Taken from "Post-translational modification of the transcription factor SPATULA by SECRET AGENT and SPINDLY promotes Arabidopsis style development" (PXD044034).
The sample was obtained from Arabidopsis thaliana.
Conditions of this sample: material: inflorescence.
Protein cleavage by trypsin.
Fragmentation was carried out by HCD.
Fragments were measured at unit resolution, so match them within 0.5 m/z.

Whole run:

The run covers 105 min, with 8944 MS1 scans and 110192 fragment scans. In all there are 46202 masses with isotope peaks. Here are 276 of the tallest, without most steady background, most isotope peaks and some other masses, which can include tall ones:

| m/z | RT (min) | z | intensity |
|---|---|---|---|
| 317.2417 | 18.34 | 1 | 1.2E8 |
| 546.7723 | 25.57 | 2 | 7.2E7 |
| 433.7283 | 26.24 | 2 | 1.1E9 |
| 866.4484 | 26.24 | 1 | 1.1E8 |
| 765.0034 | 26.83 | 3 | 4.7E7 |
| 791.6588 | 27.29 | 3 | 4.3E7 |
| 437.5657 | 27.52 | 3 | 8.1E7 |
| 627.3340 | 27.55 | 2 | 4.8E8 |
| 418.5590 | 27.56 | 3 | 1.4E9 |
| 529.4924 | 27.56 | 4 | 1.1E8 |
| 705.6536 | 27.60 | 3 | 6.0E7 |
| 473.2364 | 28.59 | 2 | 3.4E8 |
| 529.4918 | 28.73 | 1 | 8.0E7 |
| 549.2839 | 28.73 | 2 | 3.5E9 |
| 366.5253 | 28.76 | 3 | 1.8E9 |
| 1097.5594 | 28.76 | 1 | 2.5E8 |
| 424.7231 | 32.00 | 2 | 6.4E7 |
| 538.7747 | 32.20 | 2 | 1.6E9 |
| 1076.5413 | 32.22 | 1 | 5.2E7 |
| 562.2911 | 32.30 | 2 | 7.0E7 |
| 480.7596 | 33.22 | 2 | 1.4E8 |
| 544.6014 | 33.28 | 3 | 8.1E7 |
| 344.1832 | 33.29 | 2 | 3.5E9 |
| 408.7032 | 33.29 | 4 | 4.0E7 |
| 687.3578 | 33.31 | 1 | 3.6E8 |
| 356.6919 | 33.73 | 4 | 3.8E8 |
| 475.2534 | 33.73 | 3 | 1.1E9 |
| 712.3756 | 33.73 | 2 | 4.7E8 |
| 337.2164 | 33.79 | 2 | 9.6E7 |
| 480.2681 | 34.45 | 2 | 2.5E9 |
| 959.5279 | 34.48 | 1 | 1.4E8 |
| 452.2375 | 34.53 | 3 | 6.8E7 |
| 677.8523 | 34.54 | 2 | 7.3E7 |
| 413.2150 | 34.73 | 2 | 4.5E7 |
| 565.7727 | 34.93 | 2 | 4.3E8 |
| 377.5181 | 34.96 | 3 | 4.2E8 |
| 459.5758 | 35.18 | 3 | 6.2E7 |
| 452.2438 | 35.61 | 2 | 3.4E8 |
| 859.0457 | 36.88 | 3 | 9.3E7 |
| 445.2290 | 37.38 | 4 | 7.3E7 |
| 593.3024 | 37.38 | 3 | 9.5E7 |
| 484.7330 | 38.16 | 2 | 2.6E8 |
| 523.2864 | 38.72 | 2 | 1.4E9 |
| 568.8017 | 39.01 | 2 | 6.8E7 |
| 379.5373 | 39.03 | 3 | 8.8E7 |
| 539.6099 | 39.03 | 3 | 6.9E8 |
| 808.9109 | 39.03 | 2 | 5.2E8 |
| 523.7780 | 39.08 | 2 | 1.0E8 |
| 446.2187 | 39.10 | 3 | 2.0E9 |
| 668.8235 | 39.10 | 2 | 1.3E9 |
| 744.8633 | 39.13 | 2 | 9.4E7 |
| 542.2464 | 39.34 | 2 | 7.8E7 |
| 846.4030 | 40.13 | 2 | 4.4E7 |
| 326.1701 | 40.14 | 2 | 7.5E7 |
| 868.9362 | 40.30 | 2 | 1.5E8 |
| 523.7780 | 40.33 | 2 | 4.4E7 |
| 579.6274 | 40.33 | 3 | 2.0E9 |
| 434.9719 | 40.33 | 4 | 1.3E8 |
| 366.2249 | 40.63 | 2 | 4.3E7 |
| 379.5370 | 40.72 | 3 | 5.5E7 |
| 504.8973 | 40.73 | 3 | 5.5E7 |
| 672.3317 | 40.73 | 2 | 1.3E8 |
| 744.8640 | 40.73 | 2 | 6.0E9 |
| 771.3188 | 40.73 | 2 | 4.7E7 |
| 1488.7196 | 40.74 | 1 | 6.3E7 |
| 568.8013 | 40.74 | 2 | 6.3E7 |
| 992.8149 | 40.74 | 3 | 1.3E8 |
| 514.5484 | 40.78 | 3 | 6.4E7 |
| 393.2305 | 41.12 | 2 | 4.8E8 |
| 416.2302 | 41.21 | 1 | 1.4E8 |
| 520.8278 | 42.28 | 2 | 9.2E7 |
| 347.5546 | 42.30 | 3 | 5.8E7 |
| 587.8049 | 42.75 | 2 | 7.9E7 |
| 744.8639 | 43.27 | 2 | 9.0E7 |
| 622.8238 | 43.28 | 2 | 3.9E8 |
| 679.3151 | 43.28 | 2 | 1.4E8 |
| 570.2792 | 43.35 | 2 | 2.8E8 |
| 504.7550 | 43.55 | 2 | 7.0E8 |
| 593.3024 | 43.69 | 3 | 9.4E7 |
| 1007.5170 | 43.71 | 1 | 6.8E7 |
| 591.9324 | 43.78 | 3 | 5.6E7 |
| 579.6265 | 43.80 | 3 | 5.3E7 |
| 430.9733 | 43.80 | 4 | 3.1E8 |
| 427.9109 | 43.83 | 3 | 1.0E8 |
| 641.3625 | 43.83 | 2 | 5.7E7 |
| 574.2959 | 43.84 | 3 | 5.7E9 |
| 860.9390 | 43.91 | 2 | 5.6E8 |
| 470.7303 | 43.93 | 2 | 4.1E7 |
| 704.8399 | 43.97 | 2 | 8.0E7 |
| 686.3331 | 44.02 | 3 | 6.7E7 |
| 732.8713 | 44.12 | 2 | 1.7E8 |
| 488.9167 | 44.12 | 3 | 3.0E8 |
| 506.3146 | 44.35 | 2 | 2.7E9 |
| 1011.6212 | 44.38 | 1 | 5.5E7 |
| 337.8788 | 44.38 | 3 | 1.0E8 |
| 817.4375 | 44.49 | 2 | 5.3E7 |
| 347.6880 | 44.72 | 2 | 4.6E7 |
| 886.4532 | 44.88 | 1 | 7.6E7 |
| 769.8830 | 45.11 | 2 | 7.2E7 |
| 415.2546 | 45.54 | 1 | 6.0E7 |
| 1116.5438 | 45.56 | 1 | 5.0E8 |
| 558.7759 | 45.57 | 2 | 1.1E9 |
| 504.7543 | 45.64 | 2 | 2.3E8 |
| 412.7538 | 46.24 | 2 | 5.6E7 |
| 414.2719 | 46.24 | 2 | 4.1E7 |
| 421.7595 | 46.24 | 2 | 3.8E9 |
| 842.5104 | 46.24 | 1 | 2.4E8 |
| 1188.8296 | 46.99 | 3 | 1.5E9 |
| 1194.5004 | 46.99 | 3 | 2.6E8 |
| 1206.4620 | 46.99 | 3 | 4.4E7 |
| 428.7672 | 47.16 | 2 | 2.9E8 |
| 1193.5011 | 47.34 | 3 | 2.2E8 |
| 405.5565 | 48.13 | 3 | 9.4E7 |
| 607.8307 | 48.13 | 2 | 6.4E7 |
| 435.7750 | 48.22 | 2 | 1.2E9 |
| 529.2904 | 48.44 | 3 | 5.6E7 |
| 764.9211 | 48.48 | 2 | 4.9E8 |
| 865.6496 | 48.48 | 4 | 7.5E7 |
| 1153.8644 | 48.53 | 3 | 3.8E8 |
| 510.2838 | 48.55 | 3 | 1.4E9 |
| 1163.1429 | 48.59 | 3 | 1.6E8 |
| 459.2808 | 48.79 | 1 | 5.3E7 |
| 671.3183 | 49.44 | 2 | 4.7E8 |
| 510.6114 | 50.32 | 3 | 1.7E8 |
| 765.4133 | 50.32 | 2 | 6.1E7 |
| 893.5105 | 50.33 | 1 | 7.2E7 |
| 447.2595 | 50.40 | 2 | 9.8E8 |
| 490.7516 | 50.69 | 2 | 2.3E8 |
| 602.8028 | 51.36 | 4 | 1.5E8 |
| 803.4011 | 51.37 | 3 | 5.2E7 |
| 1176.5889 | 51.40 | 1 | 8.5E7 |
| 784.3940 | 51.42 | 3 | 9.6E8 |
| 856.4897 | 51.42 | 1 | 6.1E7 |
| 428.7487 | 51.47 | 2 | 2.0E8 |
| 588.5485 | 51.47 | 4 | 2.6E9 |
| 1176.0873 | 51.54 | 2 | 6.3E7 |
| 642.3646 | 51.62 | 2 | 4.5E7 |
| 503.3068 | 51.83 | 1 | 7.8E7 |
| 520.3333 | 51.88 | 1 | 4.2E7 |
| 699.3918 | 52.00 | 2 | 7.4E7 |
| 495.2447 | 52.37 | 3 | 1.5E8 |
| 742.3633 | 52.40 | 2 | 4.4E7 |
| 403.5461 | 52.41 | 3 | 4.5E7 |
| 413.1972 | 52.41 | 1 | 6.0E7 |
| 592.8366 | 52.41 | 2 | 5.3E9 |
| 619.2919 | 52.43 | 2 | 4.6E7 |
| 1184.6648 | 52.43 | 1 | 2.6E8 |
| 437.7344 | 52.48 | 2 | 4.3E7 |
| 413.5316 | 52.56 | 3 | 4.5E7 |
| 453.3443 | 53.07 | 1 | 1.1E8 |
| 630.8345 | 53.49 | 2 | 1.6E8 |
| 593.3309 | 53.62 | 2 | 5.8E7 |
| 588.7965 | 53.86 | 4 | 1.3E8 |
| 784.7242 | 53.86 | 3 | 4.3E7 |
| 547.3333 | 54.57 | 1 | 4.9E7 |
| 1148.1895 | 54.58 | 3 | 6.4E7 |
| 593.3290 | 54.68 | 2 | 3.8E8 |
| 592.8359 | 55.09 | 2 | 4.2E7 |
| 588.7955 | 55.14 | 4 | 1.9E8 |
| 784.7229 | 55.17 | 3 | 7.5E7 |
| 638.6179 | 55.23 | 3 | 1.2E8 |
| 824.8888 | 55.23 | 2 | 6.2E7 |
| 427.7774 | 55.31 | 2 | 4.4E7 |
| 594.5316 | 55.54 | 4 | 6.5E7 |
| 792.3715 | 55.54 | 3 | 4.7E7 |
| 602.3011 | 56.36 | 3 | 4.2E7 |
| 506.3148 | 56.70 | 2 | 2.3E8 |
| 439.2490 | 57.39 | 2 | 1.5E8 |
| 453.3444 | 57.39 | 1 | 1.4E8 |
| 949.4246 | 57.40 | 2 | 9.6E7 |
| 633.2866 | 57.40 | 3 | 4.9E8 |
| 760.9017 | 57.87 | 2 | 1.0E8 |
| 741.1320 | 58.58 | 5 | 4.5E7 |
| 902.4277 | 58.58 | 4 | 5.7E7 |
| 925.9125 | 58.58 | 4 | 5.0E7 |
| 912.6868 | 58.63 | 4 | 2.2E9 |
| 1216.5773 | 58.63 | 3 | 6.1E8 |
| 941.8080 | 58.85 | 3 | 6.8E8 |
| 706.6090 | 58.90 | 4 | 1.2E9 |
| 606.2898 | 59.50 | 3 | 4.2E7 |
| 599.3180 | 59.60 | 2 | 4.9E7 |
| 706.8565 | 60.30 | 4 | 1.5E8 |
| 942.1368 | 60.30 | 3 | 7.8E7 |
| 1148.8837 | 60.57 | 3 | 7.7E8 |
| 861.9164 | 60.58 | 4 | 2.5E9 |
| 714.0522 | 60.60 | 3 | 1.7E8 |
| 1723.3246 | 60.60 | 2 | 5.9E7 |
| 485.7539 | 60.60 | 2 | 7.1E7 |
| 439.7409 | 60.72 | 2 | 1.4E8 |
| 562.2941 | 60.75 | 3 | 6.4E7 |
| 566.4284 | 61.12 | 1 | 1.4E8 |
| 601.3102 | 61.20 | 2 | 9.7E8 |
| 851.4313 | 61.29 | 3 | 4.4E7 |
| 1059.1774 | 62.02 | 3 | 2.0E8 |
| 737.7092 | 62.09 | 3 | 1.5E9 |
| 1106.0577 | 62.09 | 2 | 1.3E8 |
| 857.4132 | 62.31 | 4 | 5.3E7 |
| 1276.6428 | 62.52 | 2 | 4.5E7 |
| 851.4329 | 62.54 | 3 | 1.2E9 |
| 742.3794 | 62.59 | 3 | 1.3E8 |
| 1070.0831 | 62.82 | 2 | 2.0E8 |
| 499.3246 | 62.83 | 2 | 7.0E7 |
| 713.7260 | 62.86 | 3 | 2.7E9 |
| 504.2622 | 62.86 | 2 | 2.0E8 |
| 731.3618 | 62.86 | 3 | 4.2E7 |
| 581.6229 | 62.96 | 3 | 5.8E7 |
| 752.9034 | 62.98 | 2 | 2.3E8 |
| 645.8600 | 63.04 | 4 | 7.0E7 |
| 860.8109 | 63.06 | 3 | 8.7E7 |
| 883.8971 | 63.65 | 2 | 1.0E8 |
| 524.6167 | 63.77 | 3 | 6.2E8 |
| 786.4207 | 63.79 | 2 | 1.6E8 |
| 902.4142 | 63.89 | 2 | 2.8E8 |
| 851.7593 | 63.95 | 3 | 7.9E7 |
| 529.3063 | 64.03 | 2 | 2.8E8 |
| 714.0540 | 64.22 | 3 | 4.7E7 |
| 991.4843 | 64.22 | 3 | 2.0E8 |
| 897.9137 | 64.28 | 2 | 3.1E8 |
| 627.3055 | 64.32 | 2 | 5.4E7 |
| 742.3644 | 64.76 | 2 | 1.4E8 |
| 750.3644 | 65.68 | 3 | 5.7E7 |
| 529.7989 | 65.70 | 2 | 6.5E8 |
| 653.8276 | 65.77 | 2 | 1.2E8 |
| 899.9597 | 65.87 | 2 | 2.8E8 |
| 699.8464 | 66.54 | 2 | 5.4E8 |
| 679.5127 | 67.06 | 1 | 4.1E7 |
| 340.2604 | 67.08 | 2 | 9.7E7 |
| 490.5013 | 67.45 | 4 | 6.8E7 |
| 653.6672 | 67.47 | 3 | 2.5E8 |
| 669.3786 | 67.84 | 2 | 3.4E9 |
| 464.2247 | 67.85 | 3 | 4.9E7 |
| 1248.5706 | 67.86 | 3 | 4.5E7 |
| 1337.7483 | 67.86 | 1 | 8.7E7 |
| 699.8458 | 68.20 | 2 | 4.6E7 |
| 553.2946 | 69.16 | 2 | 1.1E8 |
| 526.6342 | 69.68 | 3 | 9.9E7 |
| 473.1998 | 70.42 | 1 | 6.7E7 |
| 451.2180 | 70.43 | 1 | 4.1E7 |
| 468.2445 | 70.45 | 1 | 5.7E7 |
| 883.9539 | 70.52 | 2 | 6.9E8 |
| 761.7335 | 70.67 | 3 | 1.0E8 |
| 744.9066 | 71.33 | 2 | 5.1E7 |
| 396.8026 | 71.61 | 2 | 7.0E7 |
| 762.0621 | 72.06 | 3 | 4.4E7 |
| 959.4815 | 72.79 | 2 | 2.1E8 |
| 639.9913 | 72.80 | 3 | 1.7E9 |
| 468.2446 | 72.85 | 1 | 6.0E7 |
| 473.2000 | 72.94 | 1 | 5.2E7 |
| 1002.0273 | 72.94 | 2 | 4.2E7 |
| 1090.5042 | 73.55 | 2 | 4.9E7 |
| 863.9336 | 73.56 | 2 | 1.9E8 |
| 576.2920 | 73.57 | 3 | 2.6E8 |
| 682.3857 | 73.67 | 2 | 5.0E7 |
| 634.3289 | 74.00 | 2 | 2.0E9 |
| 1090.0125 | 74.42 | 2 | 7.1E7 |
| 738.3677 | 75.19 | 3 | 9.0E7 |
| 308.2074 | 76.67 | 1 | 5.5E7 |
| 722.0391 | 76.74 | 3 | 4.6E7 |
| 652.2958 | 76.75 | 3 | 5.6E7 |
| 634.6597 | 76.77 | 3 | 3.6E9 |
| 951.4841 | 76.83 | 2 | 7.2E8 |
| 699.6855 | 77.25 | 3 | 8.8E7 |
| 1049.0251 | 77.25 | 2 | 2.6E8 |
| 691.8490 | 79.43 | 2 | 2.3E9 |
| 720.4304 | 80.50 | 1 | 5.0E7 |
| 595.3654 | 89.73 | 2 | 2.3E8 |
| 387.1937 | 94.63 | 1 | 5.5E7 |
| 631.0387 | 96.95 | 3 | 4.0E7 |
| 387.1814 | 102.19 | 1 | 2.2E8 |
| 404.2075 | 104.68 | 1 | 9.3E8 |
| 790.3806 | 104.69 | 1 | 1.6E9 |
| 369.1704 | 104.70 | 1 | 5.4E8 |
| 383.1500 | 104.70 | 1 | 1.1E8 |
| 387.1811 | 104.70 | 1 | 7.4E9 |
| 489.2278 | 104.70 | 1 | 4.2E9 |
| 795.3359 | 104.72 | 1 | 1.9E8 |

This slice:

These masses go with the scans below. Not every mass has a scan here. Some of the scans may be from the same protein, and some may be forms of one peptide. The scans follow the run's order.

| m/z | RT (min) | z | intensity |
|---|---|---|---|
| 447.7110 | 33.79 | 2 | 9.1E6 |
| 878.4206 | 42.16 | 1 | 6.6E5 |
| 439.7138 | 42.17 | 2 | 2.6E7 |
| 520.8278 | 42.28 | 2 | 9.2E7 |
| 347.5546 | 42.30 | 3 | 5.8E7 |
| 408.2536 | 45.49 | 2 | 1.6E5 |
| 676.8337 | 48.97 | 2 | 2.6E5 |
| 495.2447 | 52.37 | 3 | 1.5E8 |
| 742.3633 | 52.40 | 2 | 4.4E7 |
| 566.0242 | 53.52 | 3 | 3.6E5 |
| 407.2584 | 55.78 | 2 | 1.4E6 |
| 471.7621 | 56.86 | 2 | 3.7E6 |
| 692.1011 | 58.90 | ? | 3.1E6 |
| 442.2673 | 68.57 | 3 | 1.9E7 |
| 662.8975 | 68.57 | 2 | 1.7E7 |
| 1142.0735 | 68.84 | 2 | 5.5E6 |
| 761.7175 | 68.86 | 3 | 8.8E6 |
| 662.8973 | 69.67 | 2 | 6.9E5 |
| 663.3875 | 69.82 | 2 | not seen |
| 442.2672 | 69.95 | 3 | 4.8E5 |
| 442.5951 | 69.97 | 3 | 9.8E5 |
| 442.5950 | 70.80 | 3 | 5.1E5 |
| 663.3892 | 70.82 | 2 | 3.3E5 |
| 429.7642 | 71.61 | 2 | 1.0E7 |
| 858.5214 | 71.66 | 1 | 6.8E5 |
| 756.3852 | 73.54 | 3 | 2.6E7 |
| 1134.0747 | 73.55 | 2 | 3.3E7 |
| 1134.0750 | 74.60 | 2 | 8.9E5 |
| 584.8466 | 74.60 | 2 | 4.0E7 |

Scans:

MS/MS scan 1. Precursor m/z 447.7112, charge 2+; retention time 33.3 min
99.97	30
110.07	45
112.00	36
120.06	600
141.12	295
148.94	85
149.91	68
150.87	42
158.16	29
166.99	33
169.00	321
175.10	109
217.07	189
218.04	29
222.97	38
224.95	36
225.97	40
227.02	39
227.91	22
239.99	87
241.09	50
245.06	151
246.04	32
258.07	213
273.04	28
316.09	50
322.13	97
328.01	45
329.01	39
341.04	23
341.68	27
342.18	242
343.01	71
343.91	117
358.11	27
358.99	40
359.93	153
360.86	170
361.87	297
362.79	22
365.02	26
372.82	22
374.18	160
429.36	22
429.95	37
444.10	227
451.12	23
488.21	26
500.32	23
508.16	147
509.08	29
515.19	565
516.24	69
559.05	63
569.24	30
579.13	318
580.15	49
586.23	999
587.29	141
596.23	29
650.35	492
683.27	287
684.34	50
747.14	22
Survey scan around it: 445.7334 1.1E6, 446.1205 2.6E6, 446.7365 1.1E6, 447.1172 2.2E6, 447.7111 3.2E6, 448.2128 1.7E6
Likeliest peptide: FPAAGEM[Oxidation]R - 99%
Peak identities: 175.10 is y1, 217.07 is a2, 245.06 is b2, 316.09 is b3, 322.13 is y2, 374.18 is y7 2+, 444.10 is b5, 451.12 is y3, 508.16 is y4, 509.08 is y4 iso1, 579.13 is y5, 580.15 is y5 iso1, 650.35 is y6

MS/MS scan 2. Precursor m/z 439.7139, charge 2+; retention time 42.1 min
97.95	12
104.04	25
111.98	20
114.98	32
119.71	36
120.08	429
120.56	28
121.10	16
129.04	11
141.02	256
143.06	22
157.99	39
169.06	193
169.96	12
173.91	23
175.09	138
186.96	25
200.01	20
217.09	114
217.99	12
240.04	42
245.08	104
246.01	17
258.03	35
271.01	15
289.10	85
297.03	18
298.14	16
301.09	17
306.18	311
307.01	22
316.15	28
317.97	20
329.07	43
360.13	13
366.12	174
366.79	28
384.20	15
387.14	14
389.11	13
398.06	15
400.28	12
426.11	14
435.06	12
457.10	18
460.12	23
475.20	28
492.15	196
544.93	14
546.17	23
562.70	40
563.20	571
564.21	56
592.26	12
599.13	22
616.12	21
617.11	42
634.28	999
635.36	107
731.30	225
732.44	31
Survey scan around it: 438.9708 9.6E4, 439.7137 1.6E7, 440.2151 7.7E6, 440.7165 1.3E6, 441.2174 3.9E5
Relative to scan 1, this peptide measures about 15.99 Da lighter. Shared peaks include that scan's b2, b3 and y1. Shifted by that mass, divided by the ion's charge: scan 1's y2 to 306.18, y4 to 492.15, y5 to 563.20, y6 to 634.28, y7 2+ to 366.12.
Likeliest peptide: FPAAGEMR - 99%
Peak identities: 104.04 is Imm-M, 157.99 is y1-NH3, 175.09 is y1, 217.09 is a2, 245.08 is b2, 289.10 is y2-NH3, 306.18 is y2, 316.15 is b3, 366.12 is y7 2+, 475.20 is y4-NH3, 492.15 is y4, 546.17 is y5-NH3, 563.20 is y5, 564.21 is y5 iso1, 634.28 is y6, 635.36 is y6 iso1, 731.30 is y7, 732.44 is y7 iso1

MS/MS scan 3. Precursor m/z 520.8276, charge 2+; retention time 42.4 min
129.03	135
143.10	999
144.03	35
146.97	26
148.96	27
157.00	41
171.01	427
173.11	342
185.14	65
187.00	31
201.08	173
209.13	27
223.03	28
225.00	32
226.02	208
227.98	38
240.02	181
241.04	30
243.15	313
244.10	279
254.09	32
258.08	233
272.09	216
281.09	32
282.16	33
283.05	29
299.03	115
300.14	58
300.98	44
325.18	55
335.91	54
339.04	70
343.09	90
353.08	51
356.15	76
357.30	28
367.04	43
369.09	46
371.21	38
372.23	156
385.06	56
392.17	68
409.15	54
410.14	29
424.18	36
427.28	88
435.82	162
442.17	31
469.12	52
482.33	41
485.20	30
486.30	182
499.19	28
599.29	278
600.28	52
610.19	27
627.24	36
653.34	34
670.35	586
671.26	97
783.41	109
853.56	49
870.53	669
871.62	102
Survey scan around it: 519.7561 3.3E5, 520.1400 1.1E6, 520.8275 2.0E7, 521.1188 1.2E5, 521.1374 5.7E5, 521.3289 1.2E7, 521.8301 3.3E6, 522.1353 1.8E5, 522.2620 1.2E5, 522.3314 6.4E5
Likeliest peptide: AVSLALNKPK - 99%
Peak identities: 129.03 is y1-H2O, 143.10 is a2, 146.97 is y1, 171.01 is b2, 226.02 is y2-H2O, 240.02 is b3-H2O, 244.10 is y2, 258.08 is b3, 343.09 is a4, 353.08 is b4-H2O, 371.21 is b4, 372.23 is y3, 392.17 is y7 2+, 424.18 is b5-H2O, 435.82 is y8 2+, 442.17 is b5, 485.20 is y9 2+, 486.30 is y4, 599.29 is y5, 600.28 is y5 iso1, 653.34 is y6-NH3, 670.35 is y6, 671.26 is y6 iso1, 783.41 is y7, 870.53 is y8, 871.62 is y8 iso1

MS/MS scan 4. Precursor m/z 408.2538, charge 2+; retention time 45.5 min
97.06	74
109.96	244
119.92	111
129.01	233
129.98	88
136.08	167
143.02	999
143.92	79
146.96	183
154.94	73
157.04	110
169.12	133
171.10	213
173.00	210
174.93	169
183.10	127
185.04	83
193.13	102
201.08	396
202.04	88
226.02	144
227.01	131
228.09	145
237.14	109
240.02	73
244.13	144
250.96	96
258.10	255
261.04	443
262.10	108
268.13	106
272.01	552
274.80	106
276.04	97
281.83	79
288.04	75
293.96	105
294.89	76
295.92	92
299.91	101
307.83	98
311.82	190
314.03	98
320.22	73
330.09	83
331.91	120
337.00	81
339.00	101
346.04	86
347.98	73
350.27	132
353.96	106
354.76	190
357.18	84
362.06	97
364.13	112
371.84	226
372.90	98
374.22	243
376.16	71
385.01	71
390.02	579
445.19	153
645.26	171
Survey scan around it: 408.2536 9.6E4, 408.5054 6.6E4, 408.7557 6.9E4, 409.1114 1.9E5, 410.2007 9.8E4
Compared with scan 3, this peptide measures about 225.15 Da lighter. Recurring here: that scan's b2, b3 and y1. Shifted by that mass: that scan's y4 to 261.04 (y2 here), y5 to 374.22 (y3 here), y6 to 445.19 (y4 here), y8 to 645.26 (y6 here).
Likeliest peptide: AVSLALNK - 99%
Peak identities: 129.01 is y1-H2O, 143.02 is a2, 146.96 is y1, 171.10 is b2, 240.02 is b3-H2O, 258.10 is b3, 261.04 is y2, 357.18 is y3-NH3, 374.22 is y3, 445.19 is y4, 645.26 is y6

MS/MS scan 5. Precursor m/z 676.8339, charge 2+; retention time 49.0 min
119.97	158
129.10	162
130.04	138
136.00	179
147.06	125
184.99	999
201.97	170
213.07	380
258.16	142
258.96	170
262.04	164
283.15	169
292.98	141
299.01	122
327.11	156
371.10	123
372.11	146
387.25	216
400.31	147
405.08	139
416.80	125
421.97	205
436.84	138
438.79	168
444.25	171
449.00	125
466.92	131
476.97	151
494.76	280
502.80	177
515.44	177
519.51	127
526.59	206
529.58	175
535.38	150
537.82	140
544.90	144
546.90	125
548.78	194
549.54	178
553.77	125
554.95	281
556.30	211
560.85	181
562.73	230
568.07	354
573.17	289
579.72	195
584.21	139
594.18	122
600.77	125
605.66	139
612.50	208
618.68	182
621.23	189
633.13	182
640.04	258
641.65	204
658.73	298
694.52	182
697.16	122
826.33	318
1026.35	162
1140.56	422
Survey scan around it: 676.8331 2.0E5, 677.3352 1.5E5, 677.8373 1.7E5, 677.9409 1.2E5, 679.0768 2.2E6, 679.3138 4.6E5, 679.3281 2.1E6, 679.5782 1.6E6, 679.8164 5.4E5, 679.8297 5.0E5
Likeliest peptide: IVNSLEEYEEK - 99%
Peak identities: 129.10 is y1-H2O, 136.00 is Imm-Y, 147.06 is y1, 184.99 is a2, 213.07 is b2, 258.16 is y2-H2O, 327.11 is b3, 405.08 is y3, 568.07 is y4, 697.16 is y5, 826.33 is y6, 1026.35 is y8, 1140.56 is y9

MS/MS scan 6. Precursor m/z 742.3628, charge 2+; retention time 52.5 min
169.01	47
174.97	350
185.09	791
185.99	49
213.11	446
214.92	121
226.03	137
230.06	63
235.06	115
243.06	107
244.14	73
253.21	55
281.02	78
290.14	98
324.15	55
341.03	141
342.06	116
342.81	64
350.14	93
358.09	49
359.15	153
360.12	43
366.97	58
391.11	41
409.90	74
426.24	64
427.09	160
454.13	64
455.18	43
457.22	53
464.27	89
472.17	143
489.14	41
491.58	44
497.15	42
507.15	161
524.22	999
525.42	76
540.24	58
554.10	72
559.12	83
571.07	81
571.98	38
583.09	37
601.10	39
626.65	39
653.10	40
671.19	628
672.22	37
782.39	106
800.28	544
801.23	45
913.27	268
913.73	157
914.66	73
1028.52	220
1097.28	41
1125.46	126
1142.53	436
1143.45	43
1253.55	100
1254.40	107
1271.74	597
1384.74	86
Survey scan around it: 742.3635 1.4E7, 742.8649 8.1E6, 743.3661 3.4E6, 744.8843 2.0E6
Likeliest peptide: VLENDLEFPHDR - 99%
Peak identities: 174.97 is y1, 185.09 is a2, 213.11 is b2, 290.14 is y2, 324.15 is b3-H2O, 427.09 is y3, 457.22 is y7 2+, 507.15 is y4-NH3, 524.22 is y4, 525.42 is y4 iso1, 554.10 is b5-NH3, 571.07 is b5, 571.98 is b5 iso1, 671.19 is y5, 672.22 is y5 iso1, 782.39 is y6-H2O, 800.28 is y6, 801.23 is y6 iso1, 913.27 is y7, 1028.52 is y8, 1125.46 is y9-NH3, 1142.53 is y9, 1143.45 is y9 iso1, 1253.55 is y10-H2O, 1254.40 is y10-NH3, 1271.74 is y10, 1384.74 is y11

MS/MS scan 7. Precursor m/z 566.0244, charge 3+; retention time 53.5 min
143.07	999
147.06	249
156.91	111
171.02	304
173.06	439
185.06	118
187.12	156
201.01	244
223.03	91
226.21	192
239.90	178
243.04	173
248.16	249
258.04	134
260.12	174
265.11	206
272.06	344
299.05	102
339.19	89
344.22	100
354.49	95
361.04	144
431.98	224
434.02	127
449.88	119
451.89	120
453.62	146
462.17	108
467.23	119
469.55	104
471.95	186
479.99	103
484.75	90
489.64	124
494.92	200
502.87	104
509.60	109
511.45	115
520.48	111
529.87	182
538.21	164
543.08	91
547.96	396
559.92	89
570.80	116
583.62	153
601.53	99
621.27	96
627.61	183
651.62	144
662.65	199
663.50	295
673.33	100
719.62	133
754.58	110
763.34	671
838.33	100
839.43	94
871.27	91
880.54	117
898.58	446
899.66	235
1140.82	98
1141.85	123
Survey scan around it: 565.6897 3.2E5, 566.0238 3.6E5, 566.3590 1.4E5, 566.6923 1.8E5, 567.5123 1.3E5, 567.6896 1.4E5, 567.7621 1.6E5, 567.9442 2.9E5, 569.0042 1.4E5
Likeliest peptide: AVSLALNKPKLQALTK selected as M+1 - 99%
Peak identities: 143.07 is a2, 147.06 is y1, 171.02 is b2, 248.16 is y2, 258.04 is b3, 344.22 is y3-NH3, 449.88 is y8 2+, 570.80 is y10 2+, 627.61 is y11 2+, 673.33 is y6, 719.62 is y13 2+, 763.34 is y14 2+, 880.54 is y8-H2O, 898.58 is y8, 899.66 is y8 iso1

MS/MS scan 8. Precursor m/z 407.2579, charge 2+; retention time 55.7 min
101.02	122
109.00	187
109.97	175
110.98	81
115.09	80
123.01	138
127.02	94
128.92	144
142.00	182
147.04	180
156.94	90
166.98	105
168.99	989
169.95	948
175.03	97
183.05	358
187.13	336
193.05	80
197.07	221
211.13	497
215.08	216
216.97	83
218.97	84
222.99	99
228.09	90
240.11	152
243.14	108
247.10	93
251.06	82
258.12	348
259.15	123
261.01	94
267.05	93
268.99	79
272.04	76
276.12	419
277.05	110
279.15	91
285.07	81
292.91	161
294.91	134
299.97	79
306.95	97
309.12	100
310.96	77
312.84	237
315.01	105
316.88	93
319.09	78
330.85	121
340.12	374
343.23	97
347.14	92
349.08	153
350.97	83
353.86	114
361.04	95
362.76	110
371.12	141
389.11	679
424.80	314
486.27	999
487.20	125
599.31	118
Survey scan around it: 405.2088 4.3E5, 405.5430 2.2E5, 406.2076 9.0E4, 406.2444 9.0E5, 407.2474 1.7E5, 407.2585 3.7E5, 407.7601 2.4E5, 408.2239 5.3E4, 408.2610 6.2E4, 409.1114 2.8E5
Likeliest peptide: ITLPLEK - 99%
Peak identities: 147.04 is y1, 187.13 is a2, 197.07 is b2-H2O, 215.08 is b2, 258.12 is y2-H2O, 276.12 is y2, 389.11 is y3, 486.27 is y4, 487.20 is y4 iso1, 599.31 is y5

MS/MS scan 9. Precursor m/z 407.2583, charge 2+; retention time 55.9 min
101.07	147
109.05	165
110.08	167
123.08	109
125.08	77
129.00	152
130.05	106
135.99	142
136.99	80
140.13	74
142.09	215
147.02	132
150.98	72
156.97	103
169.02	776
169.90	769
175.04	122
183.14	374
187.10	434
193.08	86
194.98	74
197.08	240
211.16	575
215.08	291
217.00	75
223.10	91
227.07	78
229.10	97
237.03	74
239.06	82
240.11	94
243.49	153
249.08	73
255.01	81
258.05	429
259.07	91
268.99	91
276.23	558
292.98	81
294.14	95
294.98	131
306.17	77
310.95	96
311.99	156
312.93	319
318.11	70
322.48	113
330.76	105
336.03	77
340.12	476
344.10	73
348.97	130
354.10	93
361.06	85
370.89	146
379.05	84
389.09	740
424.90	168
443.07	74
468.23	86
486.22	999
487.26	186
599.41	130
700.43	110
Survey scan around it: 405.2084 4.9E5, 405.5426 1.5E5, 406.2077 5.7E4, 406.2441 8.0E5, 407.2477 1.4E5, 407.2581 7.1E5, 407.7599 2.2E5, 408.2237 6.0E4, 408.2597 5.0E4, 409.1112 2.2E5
The same precursor as scan 8 and at about the same time. Shared peaks include that scan's b2, y1, y2, y3, y4 and y5.
Likeliest peptide: ITLPLEK - 99%
Peak identities: 129.00 is y1-H2O, 147.02 is y1, 187.10 is a2, 197.08 is b2-H2O, 215.08 is b2, 258.05 is y2-H2O, 276.23 is y2, 389.09 is y3, 468.23 is y4-H2O, 486.22 is y4, 487.26 is y4 iso1, 599.41 is y5, 700.43 is y6

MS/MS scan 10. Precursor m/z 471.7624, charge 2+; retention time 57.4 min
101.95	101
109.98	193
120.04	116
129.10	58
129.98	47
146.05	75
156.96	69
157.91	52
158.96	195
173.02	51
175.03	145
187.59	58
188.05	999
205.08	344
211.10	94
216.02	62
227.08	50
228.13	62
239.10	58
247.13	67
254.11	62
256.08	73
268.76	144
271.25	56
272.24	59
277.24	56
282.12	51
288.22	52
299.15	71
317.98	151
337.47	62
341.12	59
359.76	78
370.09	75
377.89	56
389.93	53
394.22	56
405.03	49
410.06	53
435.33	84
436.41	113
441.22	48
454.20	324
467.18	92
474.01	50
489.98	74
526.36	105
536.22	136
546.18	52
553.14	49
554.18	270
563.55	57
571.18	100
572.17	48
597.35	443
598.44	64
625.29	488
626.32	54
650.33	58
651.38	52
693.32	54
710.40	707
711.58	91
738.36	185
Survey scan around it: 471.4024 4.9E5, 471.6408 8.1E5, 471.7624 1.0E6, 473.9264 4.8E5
Likeliest peptide: RVPNSALW - 98%
Peak identities: 129.10 is a1, 158.96 is Imm-W, 188.05 is y1-NH3, 205.08 is y1, 228.13 is a2, 239.10 is b2-NH3, 256.08 is b2, 317.98 is y2, 467.18 is b4, 536.22 is b5-H2O, 554.18 is b5, 625.29 is b6, 626.32 is b6 iso1, 710.40 is a7, 738.36 is b7

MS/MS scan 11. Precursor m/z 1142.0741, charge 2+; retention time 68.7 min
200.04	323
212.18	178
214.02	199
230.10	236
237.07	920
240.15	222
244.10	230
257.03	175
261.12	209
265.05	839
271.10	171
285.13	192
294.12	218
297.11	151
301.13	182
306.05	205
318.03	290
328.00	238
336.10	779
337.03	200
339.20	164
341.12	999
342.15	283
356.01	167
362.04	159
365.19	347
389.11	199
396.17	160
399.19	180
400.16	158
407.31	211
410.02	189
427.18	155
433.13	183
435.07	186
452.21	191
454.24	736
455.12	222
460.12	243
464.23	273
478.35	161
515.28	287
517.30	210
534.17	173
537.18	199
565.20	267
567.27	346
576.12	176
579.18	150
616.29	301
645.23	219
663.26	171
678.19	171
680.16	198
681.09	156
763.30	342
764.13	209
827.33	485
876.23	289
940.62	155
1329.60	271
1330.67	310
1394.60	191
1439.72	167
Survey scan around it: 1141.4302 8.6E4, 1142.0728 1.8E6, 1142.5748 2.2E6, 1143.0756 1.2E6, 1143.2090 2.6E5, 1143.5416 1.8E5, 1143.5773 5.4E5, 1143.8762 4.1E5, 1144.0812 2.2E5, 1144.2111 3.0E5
Likeliest peptide: TYAAAQGVQPDQIIFTDVAM[Oxidation]K - 99%
Peak identities: 237.07 is a2, 265.05 is b2, 294.12 is y2, 318.03 is b3-H2O, 336.10 is b3, 365.19 is y3, 389.11 is b4-H2O, 460.12 is b5-H2O, 464.23 is y4, 579.18 is y5, 645.23 is b7-H2O, 663.26 is b7, 680.16 is y6, 827.33 is y7, 1439.72 is b14-NH3

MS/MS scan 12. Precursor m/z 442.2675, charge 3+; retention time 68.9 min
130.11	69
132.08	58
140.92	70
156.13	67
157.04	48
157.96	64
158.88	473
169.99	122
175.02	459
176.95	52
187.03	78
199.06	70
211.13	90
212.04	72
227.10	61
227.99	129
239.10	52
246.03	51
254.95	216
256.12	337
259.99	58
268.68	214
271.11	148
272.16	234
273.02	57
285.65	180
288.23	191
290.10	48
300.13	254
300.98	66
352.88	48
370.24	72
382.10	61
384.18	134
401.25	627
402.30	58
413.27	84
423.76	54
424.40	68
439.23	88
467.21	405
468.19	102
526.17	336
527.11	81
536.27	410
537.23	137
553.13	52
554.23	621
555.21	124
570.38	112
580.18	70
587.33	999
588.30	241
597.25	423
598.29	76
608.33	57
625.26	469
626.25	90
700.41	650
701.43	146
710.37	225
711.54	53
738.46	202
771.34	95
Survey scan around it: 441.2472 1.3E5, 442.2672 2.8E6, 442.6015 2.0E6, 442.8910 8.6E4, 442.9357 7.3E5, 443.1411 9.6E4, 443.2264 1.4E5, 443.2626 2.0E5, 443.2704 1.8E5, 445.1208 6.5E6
Compared with scan 10, the neutral mass is about 382.27 Da heavier. Recurring here: that scan's b2, b4, b5, b6 and b7. Moved by the same mass: that scan's y1 to 587.33 (y4 here), y2 to 700.41 (y5 here).
Likeliest peptide: RVPNSALWLLR - 99%
Peak identities: 158.88 is Imm-W, 175.02 is y1, 239.10 is b2-NH3, 256.12 is b2, 268.68 is b5-H2O 2+, 271.11 is y2-NH3, 288.23 is y2, 384.18 is y3-NH3, 401.25 is y3, 402.30 is y3 iso1, 439.23 is a4, 467.21 is b4, 468.19 is b4 iso1, 536.27 is b5-H2O, 537.23 is b5-H2O iso1, 554.23 is b5, 555.21 is b5 iso1, 570.38 is y4-NH3, 587.33 is y4, 588.30 is y4 iso1, 625.26 is b6, 626.25 is b6 iso1, 700.41 is y5, 701.43 is y5 iso1, 738.46 is b7, 771.34 is y6

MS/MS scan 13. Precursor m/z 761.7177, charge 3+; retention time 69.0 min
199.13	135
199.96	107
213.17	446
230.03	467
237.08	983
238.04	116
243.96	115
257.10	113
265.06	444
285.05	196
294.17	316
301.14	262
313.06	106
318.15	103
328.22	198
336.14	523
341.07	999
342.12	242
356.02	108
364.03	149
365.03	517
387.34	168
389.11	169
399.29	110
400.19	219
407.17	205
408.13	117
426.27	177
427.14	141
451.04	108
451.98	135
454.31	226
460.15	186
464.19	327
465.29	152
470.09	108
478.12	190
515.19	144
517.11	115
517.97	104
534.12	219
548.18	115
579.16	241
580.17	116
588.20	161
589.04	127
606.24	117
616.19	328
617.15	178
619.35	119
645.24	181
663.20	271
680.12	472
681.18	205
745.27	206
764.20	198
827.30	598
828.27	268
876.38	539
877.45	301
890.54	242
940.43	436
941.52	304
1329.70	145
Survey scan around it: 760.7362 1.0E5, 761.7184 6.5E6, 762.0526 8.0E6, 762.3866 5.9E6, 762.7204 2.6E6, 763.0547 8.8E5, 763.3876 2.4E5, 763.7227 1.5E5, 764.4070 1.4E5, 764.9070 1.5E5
Same neutral mass as scan 11, in a different charge state and at about the same time. The peaks in common include scan 11's b2, b3, y2, y3, y4, y5, y6 and y7.
Likeliest peptide: TYAAAQGVQPDQIIFTDVAM[Oxidation]K - 99%
Peak identities: 237.08 is a2, 265.06 is b2, 294.17 is y2, 318.15 is b3-H2O, 336.14 is b3, 365.03 is y3, 389.11 is b4-H2O, 407.17 is b4, 460.15 is b5-H2O, 464.19 is y4, 478.12 is b5, 579.16 is y5, 580.17 is y5 iso1, 588.20 is b6-H2O, 606.24 is b6, 616.19 is b12 2+, 645.24 is b7-H2O, 663.20 is b7 or y6-NH3, 680.12 is y6, 681.18 is y6 iso1, 745.27 is b8-NH3, 827.30 is y7, 828.27 is y7 iso1, 890.54 is b9, 940.43 is y8, 941.52 is y8 iso1

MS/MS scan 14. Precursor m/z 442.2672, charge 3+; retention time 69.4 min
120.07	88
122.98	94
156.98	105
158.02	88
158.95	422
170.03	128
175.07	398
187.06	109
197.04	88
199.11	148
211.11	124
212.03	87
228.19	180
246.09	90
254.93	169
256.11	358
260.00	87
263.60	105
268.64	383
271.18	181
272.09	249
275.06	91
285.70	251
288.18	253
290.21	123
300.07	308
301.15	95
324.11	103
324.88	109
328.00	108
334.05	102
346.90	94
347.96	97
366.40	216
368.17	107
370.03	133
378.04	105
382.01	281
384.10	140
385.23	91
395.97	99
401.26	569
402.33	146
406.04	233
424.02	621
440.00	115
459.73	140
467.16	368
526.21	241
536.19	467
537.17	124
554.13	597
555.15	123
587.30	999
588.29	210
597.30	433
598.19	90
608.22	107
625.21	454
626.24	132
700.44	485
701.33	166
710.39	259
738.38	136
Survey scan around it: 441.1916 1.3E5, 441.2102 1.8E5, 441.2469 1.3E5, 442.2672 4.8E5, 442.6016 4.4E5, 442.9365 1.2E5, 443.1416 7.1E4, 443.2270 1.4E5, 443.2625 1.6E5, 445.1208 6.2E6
The same precursor as scan 12. Recurring here: scan 12's b5, b6, b7, y1, y2, y3, y4 and y5.
Likeliest peptide: RVPNSALWLLR - 99%
Peak identities: 158.95 is Imm-W, 175.07 is y1, 256.11 is b2, 268.64 is b5-H2O 2+, 288.18 is y2, 401.26 is y3, 402.33 is y3 iso1, 467.16 is b4, 554.13 is b5, 555.15 is b5 iso1, 587.30 is y4, 588.29 is y4 iso1, 625.21 is b6, 626.24 is b6 iso1, 700.44 is y5, 701.33 is y5 iso1, 738.38 is b7

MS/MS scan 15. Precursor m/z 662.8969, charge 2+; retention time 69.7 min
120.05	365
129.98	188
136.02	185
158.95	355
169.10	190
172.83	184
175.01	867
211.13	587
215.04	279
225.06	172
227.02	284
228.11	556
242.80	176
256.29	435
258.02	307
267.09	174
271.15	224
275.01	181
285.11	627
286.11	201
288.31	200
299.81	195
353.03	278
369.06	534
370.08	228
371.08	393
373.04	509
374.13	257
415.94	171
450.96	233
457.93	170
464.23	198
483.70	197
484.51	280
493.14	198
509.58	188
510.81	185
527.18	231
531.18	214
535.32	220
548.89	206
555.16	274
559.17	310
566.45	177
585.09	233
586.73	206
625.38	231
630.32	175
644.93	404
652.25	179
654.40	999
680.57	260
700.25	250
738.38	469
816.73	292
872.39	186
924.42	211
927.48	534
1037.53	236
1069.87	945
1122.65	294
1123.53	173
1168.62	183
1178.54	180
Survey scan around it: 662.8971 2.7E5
Same neutral mass as scan 14, at another charge and at about the same time. The peaks in common include scan 14's b2, b6, b7, y1, y2 and y5.
Likeliest peptide: RVPNSALWLLR - 99%
Peak identities: 158.95 is Imm-W, 175.01 is y1, 228.11 is a2, 256.29 is b2, 271.15 is y2-NH3, 288.31 is y2, 353.03 is b3, 535.32 is y9 2+, 585.09 is y10 2+, 625.38 is b6, 700.25 is y5, 738.38 is b7, 924.42 is b8, 1037.53 is b9, 1069.87 is y9, 1168.62 is y10

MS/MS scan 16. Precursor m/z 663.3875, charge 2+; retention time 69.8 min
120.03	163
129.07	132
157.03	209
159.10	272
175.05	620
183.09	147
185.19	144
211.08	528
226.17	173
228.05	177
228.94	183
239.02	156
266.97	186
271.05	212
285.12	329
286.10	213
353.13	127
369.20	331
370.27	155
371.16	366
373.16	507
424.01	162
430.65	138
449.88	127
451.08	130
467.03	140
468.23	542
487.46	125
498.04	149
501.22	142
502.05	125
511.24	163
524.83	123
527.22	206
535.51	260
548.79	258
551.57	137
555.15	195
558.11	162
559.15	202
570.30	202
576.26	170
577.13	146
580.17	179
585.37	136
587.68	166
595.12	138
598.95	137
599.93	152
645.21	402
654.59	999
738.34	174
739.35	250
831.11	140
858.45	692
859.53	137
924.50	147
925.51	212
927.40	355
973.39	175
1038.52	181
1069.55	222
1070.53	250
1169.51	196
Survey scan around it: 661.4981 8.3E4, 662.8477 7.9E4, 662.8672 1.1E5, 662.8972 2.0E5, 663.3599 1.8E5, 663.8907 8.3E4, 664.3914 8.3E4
Against scan 15, the neutral mass is about 0.98 Da heavier. The peaks in common include that scan's b3, y1 and y10 2+.
Likeliest peptide: RVPN[Deamidated]SALWLLR - 99%
Peak identities: 129.07 is a1, 157.03 is y1-H2O, 159.10 is Imm-W, 175.05 is y1, 228.05 is a2, 239.02 is b2-NH3, 353.13 is b3, 451.08 is b4-NH3, 468.23 is b4, 487.46 is y8 2+, 555.15 is b5, 570.30 is y4-NH3, 576.26 is b10 2+ or y10-H2O 2+, 585.37 is y10 2+, 654.59 is precursor-H2O 2+, 739.35 is b7, 858.45 is y7, 859.53 is y7 iso1, 925.51 is b8, 973.39 is y8, 1038.52 is b9, 1070.53 is y9, 1169.51 is y10

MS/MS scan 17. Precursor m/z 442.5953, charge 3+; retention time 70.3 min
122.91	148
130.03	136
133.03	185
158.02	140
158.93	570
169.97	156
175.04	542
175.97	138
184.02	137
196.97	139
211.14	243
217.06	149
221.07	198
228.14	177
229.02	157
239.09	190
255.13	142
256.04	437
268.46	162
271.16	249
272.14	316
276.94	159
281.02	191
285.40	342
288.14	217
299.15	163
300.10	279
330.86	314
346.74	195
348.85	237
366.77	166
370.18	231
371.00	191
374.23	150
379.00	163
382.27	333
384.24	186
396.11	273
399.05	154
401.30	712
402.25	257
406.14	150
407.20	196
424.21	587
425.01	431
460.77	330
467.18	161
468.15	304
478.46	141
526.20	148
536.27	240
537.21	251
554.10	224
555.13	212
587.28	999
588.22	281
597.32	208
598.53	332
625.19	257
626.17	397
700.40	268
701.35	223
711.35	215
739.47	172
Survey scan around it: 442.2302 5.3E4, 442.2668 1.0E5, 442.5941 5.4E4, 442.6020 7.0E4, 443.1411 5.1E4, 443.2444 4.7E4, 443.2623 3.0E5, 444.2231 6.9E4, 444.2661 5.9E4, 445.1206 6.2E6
Relative to scan 12, this peptide measures about 0.98 Da heavier. The peaks in common include scan 12's b2, y1, y2, y3, y4 and y5.
Likeliest peptide: RVPN[Deamidated]SALWLLR - 95%
Peak identities: 158.02 is y1-NH3, 158.93 is Imm-W, 175.04 is y1, 228.14 is a2, 239.09 is b2-NH3, 256.04 is b2, 288.14 is y2, 370.18 is b7 2+, 401.30 is y3, 402.25 is y3 iso1, 468.15 is b4, 536.27 is y9 2+, 537.21 is b5-H2O, 587.28 is y4, 588.22 is y4 iso1, 626.17 is b6, 700.40 is y5

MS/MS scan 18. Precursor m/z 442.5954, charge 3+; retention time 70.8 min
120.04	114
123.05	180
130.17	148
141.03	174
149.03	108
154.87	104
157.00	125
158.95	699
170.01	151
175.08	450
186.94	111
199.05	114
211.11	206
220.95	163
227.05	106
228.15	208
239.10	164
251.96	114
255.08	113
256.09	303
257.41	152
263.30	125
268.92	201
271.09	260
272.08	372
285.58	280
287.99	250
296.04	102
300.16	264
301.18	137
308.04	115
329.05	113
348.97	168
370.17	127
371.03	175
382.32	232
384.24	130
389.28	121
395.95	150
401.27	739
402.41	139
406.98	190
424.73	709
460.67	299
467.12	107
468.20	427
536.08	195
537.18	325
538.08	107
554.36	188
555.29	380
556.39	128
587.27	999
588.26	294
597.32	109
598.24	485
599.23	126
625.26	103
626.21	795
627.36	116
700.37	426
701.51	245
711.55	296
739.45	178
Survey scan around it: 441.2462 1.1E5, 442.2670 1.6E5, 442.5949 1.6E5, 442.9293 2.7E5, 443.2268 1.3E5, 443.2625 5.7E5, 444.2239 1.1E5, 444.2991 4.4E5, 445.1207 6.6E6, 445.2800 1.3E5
Same precursor as scan 17 and at about the same time. The peaks in common include scan 17's b2, b4, b6, b7 2+, y1, y3, y4 and y5.
Likeliest peptide: RVPN[Deamidated]SALWLLR - 95%
Peak identities: 157.00 is y1-H2O, 158.95 is Imm-W, 175.08 is y1, 228.15 is a2, 239.10 is b2-NH3, 256.09 is b2, 271.09 is y2-NH3, 370.17 is b7 2+, 384.24 is y3-NH3, 401.27 is y3, 402.41 is y3 iso1, 468.20 is b4, 555.29 is b5, 556.39 is b5 iso1, 587.27 is y4, 588.26 is y4 iso1, 626.21 is b6, 627.36 is b6 iso1, 700.37 is y5, 701.51 is y5 iso1

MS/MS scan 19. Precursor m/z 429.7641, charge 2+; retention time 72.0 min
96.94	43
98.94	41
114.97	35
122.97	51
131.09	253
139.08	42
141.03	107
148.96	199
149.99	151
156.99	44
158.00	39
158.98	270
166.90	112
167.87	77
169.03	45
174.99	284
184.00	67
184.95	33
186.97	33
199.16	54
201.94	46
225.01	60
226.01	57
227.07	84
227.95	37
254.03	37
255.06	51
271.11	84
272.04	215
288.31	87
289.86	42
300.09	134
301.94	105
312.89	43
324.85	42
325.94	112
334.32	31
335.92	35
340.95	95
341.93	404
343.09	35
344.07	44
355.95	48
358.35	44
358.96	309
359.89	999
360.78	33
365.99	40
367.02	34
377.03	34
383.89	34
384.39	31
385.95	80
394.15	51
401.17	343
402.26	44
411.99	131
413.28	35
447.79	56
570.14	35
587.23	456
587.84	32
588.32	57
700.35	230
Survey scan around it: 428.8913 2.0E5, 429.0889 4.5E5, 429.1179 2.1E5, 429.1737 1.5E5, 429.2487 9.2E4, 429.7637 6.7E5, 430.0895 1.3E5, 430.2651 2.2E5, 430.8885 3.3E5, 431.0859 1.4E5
Compared with scan 15, this peptide measures about 466.27 Da lighter. Recurring here: that scan's y1 and y5. Shifted by that mass: that scan's b7 to 272.04 (b3 here).
Likeliest peptide: SALWLLR - 99%
Peak identities: 131.09 is a2, 141.03 is b2-H2O, 156.99 is y1-H2O, 174.99 is y1, 254.03 is b3-H2O, 271.11 is y2-NH3, 272.04 is b3, 401.17 is y3, 402.26 is y3 iso1, 587.23 is y4, 700.35 is y5

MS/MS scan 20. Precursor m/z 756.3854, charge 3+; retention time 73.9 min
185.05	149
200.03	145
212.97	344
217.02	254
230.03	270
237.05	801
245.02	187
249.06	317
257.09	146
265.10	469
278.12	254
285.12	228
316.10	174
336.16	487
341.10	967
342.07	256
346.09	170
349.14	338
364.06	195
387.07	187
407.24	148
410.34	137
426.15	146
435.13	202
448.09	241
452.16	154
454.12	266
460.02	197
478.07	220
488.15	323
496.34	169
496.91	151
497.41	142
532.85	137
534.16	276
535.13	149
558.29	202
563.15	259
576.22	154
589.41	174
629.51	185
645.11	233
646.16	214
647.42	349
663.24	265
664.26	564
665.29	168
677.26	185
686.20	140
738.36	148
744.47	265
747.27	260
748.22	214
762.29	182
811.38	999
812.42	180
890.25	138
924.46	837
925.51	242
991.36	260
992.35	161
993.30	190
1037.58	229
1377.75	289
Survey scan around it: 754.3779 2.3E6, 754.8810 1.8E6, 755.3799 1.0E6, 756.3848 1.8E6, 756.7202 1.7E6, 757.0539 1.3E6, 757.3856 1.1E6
Compared with scan 13, this peptide measures about 16.00 Da lighter. Recurring here: that scan's b2, b3, b4 and b5. Shifted by that mass: that scan's y2 to 278.12, y3 to 349.14, y4 to 448.09, y5 to 563.15, y6 to 664.26.
Likeliest peptide: TYAAAQGVQPDQIIFTDVAMK - 99%
Peak identities: 237.05 is a2, 265.10 is b2, 278.12 is y2, 336.16 is b3, 349.14 is y3, 407.24 is b4, 448.09 is y4, 478.07 is b5, 563.15 is y5, 663.24 is b7, 664.26 is y6, 665.29 is y6 iso1, 744.47 is y13-H2O 2+ or b8-H2O, 762.29 is b8, 811.38 is y7, 812.42 is y7 iso1, 924.46 is y8, 925.51 is y8 iso1, 1037.58 is y9, 1377.75 is y12

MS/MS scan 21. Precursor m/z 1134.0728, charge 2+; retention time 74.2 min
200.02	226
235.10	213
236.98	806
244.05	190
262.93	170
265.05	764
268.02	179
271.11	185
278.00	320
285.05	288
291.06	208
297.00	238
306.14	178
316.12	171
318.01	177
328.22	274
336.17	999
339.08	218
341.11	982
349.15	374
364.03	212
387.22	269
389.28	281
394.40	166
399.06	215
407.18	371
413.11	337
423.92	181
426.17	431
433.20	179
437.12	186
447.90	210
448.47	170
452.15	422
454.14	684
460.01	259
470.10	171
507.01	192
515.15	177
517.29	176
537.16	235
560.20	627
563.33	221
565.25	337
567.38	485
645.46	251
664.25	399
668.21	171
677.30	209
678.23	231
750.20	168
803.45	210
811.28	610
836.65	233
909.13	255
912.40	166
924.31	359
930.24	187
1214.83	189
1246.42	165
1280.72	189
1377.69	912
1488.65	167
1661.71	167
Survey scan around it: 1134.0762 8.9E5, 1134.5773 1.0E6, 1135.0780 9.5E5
The same neutral mass as scan 20, at another charge and at about the same time. Recurring here: that scan's b4, y2, y3, y5, y6, y7, y8 and y12.
Likeliest peptide: TYAAAQGVQPDQIIFTDVAMK - 99%
Peak identities: 236.98 is a2, 265.05 is b2, 278.00 is y2, 318.01 is b3-H2O, 336.17 is b3, 349.15 is y3, 407.18 is b4, 563.33 is y5, 664.25 is y6, 811.28 is y7, 924.31 is y8, 1280.72 is y11, 1377.69 is y12, 1488.65 is y13-NH3, 1661.71 is y15

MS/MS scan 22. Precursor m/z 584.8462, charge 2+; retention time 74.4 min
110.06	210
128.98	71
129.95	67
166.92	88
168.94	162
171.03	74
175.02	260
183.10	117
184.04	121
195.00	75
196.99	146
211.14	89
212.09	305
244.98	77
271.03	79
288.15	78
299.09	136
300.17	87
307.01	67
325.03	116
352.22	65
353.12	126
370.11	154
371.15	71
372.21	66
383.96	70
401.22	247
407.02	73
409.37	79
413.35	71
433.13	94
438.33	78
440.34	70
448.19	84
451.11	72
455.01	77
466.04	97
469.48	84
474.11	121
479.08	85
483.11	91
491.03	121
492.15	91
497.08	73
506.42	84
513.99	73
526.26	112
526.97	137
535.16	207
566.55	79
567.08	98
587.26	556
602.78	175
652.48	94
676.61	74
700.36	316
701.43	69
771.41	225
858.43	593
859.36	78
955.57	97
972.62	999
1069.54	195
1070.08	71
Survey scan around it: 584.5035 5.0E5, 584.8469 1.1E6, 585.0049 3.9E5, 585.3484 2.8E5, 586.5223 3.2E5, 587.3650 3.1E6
Compared with scan 15, the neutral mass is about 156.10 Da lighter. The peaks in common include scan 15's y1, y2, y5, y9 and y9 2+. Shifted by that mass: scan 15's b3 to 196.99 (b2 here).
Likeliest peptide: VPNSALWLLR - 99%
Peak identities: 168.94 is a2, 175.02 is y1, 196.99 is b2, 271.03 is y2-NH3, 288.15 is y2, 370.11 is a4, 401.22 is y3, 451.11 is b5-H2O, 526.26 is y9-H2O 2+, 535.16 is y9 2+, 587.26 is y4, 700.36 is y5, 701.43 is y5 iso1, 771.41 is y6, 858.43 is y7, 859.36 is y7 iso1, 972.62 is y8, 1069.54 is y9

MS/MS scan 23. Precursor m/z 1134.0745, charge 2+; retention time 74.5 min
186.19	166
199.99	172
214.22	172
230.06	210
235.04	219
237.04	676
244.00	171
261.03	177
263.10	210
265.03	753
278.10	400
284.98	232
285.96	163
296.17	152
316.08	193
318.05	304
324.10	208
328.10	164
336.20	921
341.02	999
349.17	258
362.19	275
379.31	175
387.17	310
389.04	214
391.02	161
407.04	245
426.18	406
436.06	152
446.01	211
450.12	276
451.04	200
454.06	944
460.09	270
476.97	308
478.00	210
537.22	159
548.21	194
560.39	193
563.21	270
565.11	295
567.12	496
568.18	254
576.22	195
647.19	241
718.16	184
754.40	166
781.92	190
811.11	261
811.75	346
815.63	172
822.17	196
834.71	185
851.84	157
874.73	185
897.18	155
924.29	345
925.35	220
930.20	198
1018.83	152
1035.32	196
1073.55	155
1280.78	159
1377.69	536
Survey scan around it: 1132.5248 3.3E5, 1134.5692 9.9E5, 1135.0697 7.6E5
Same neutral mass as scan 20, in a different charge state. Recurring here: that scan's b3, b4, y2, y3, y5, y7, y8 and y12.
Likeliest peptide: TYAAAQGVQPDQIIFTDVAMK - 99%
Peak identities: 237.04 is a2, 261.03 is y2-NH3, 265.03 is b2, 278.10 is y2, 318.05 is b3-H2O, 336.20 is b3, 349.17 is y3, 389.04 is b4-H2O, 407.04 is b4, 450.12 is a5, 460.09 is b5-H2O, 563.21 is y5, 647.19 is y6-NH3, 811.11 is y7, 924.29 is y8, 925.35 is y8 iso1, 1280.78 is y11, 1377.69 is y12

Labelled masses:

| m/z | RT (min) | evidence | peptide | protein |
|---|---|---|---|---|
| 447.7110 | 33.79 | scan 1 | FPAAGEM[Oxidation]R | SEC |
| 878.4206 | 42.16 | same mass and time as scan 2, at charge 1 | FPAAGEMR | SEC |
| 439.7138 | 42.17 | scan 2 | FPAAGEMR | SEC |
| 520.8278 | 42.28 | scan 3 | AVSLALNKPK | SEC |
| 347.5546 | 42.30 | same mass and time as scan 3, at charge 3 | AVSLALNKPK | SEC |
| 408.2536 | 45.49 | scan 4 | AVSLALNK | SEC |
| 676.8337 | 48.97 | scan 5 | IVNSLEEYEEK | SEC |
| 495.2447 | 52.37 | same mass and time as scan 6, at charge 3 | VLENDLEFPHDR | SEC |
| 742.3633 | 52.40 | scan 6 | VLENDLEFPHDR | SEC |
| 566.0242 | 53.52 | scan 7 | AVSLALNKPKLQALTK selected as M+1 | SEC |
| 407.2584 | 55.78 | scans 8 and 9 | ITLPLEK | SEC |
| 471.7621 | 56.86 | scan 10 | RVPNSALW | SEC |
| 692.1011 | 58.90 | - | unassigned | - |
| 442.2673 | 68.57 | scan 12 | RVPNSALWLLR | SEC |
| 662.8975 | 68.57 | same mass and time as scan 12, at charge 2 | RVPNSALWLLR | SEC |
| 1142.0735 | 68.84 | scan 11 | TYAAAQGVQPDQIIFTDVAM[Oxidation]K | SEC |
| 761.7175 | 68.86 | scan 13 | TYAAAQGVQPDQIIFTDVAM[Oxidation]K | SEC |
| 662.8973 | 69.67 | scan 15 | RVPNSALWLLR | SEC |
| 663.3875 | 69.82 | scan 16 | RVPN[Deamidated]SALWLLR | SEC |
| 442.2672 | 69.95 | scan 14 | RVPNSALWLLR | SEC |
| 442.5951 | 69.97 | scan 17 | RVPN[Deamidated]SALWLLR | SEC |
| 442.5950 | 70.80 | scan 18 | RVPN[Deamidated]SALWLLR | SEC |
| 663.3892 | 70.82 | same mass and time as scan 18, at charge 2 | RVPN[Deamidated]SALWLLR | SEC |
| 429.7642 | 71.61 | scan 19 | SALWLLR | SEC |
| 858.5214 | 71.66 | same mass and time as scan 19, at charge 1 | SALWLLR | SEC |
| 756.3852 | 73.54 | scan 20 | TYAAAQGVQPDQIIFTDVAMK | SEC |
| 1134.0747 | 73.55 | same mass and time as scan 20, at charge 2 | TYAAAQGVQPDQIIFTDVAMK | SEC |
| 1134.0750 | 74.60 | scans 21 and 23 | TYAAAQGVQPDQIIFTDVAMK | SEC |
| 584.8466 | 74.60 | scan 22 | VPNSALWLLR | SEC |

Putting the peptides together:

- Scans 1, 2, 3, 4, 5, 6, 7, 8, 9, 10, 11, 12, 13, 14, 15, 16, 17, 18, 19, 20, 21, 22 and 23: 12 peptides of Probable UDP-N-acetylglucosamine--peptide N-acetylglucosaminyltransferase SEC (SEC, Q9M8Y0). These scans cover residues 794-812, 815-835, 871-877, 897-923 and 966-977 of its 977 residues.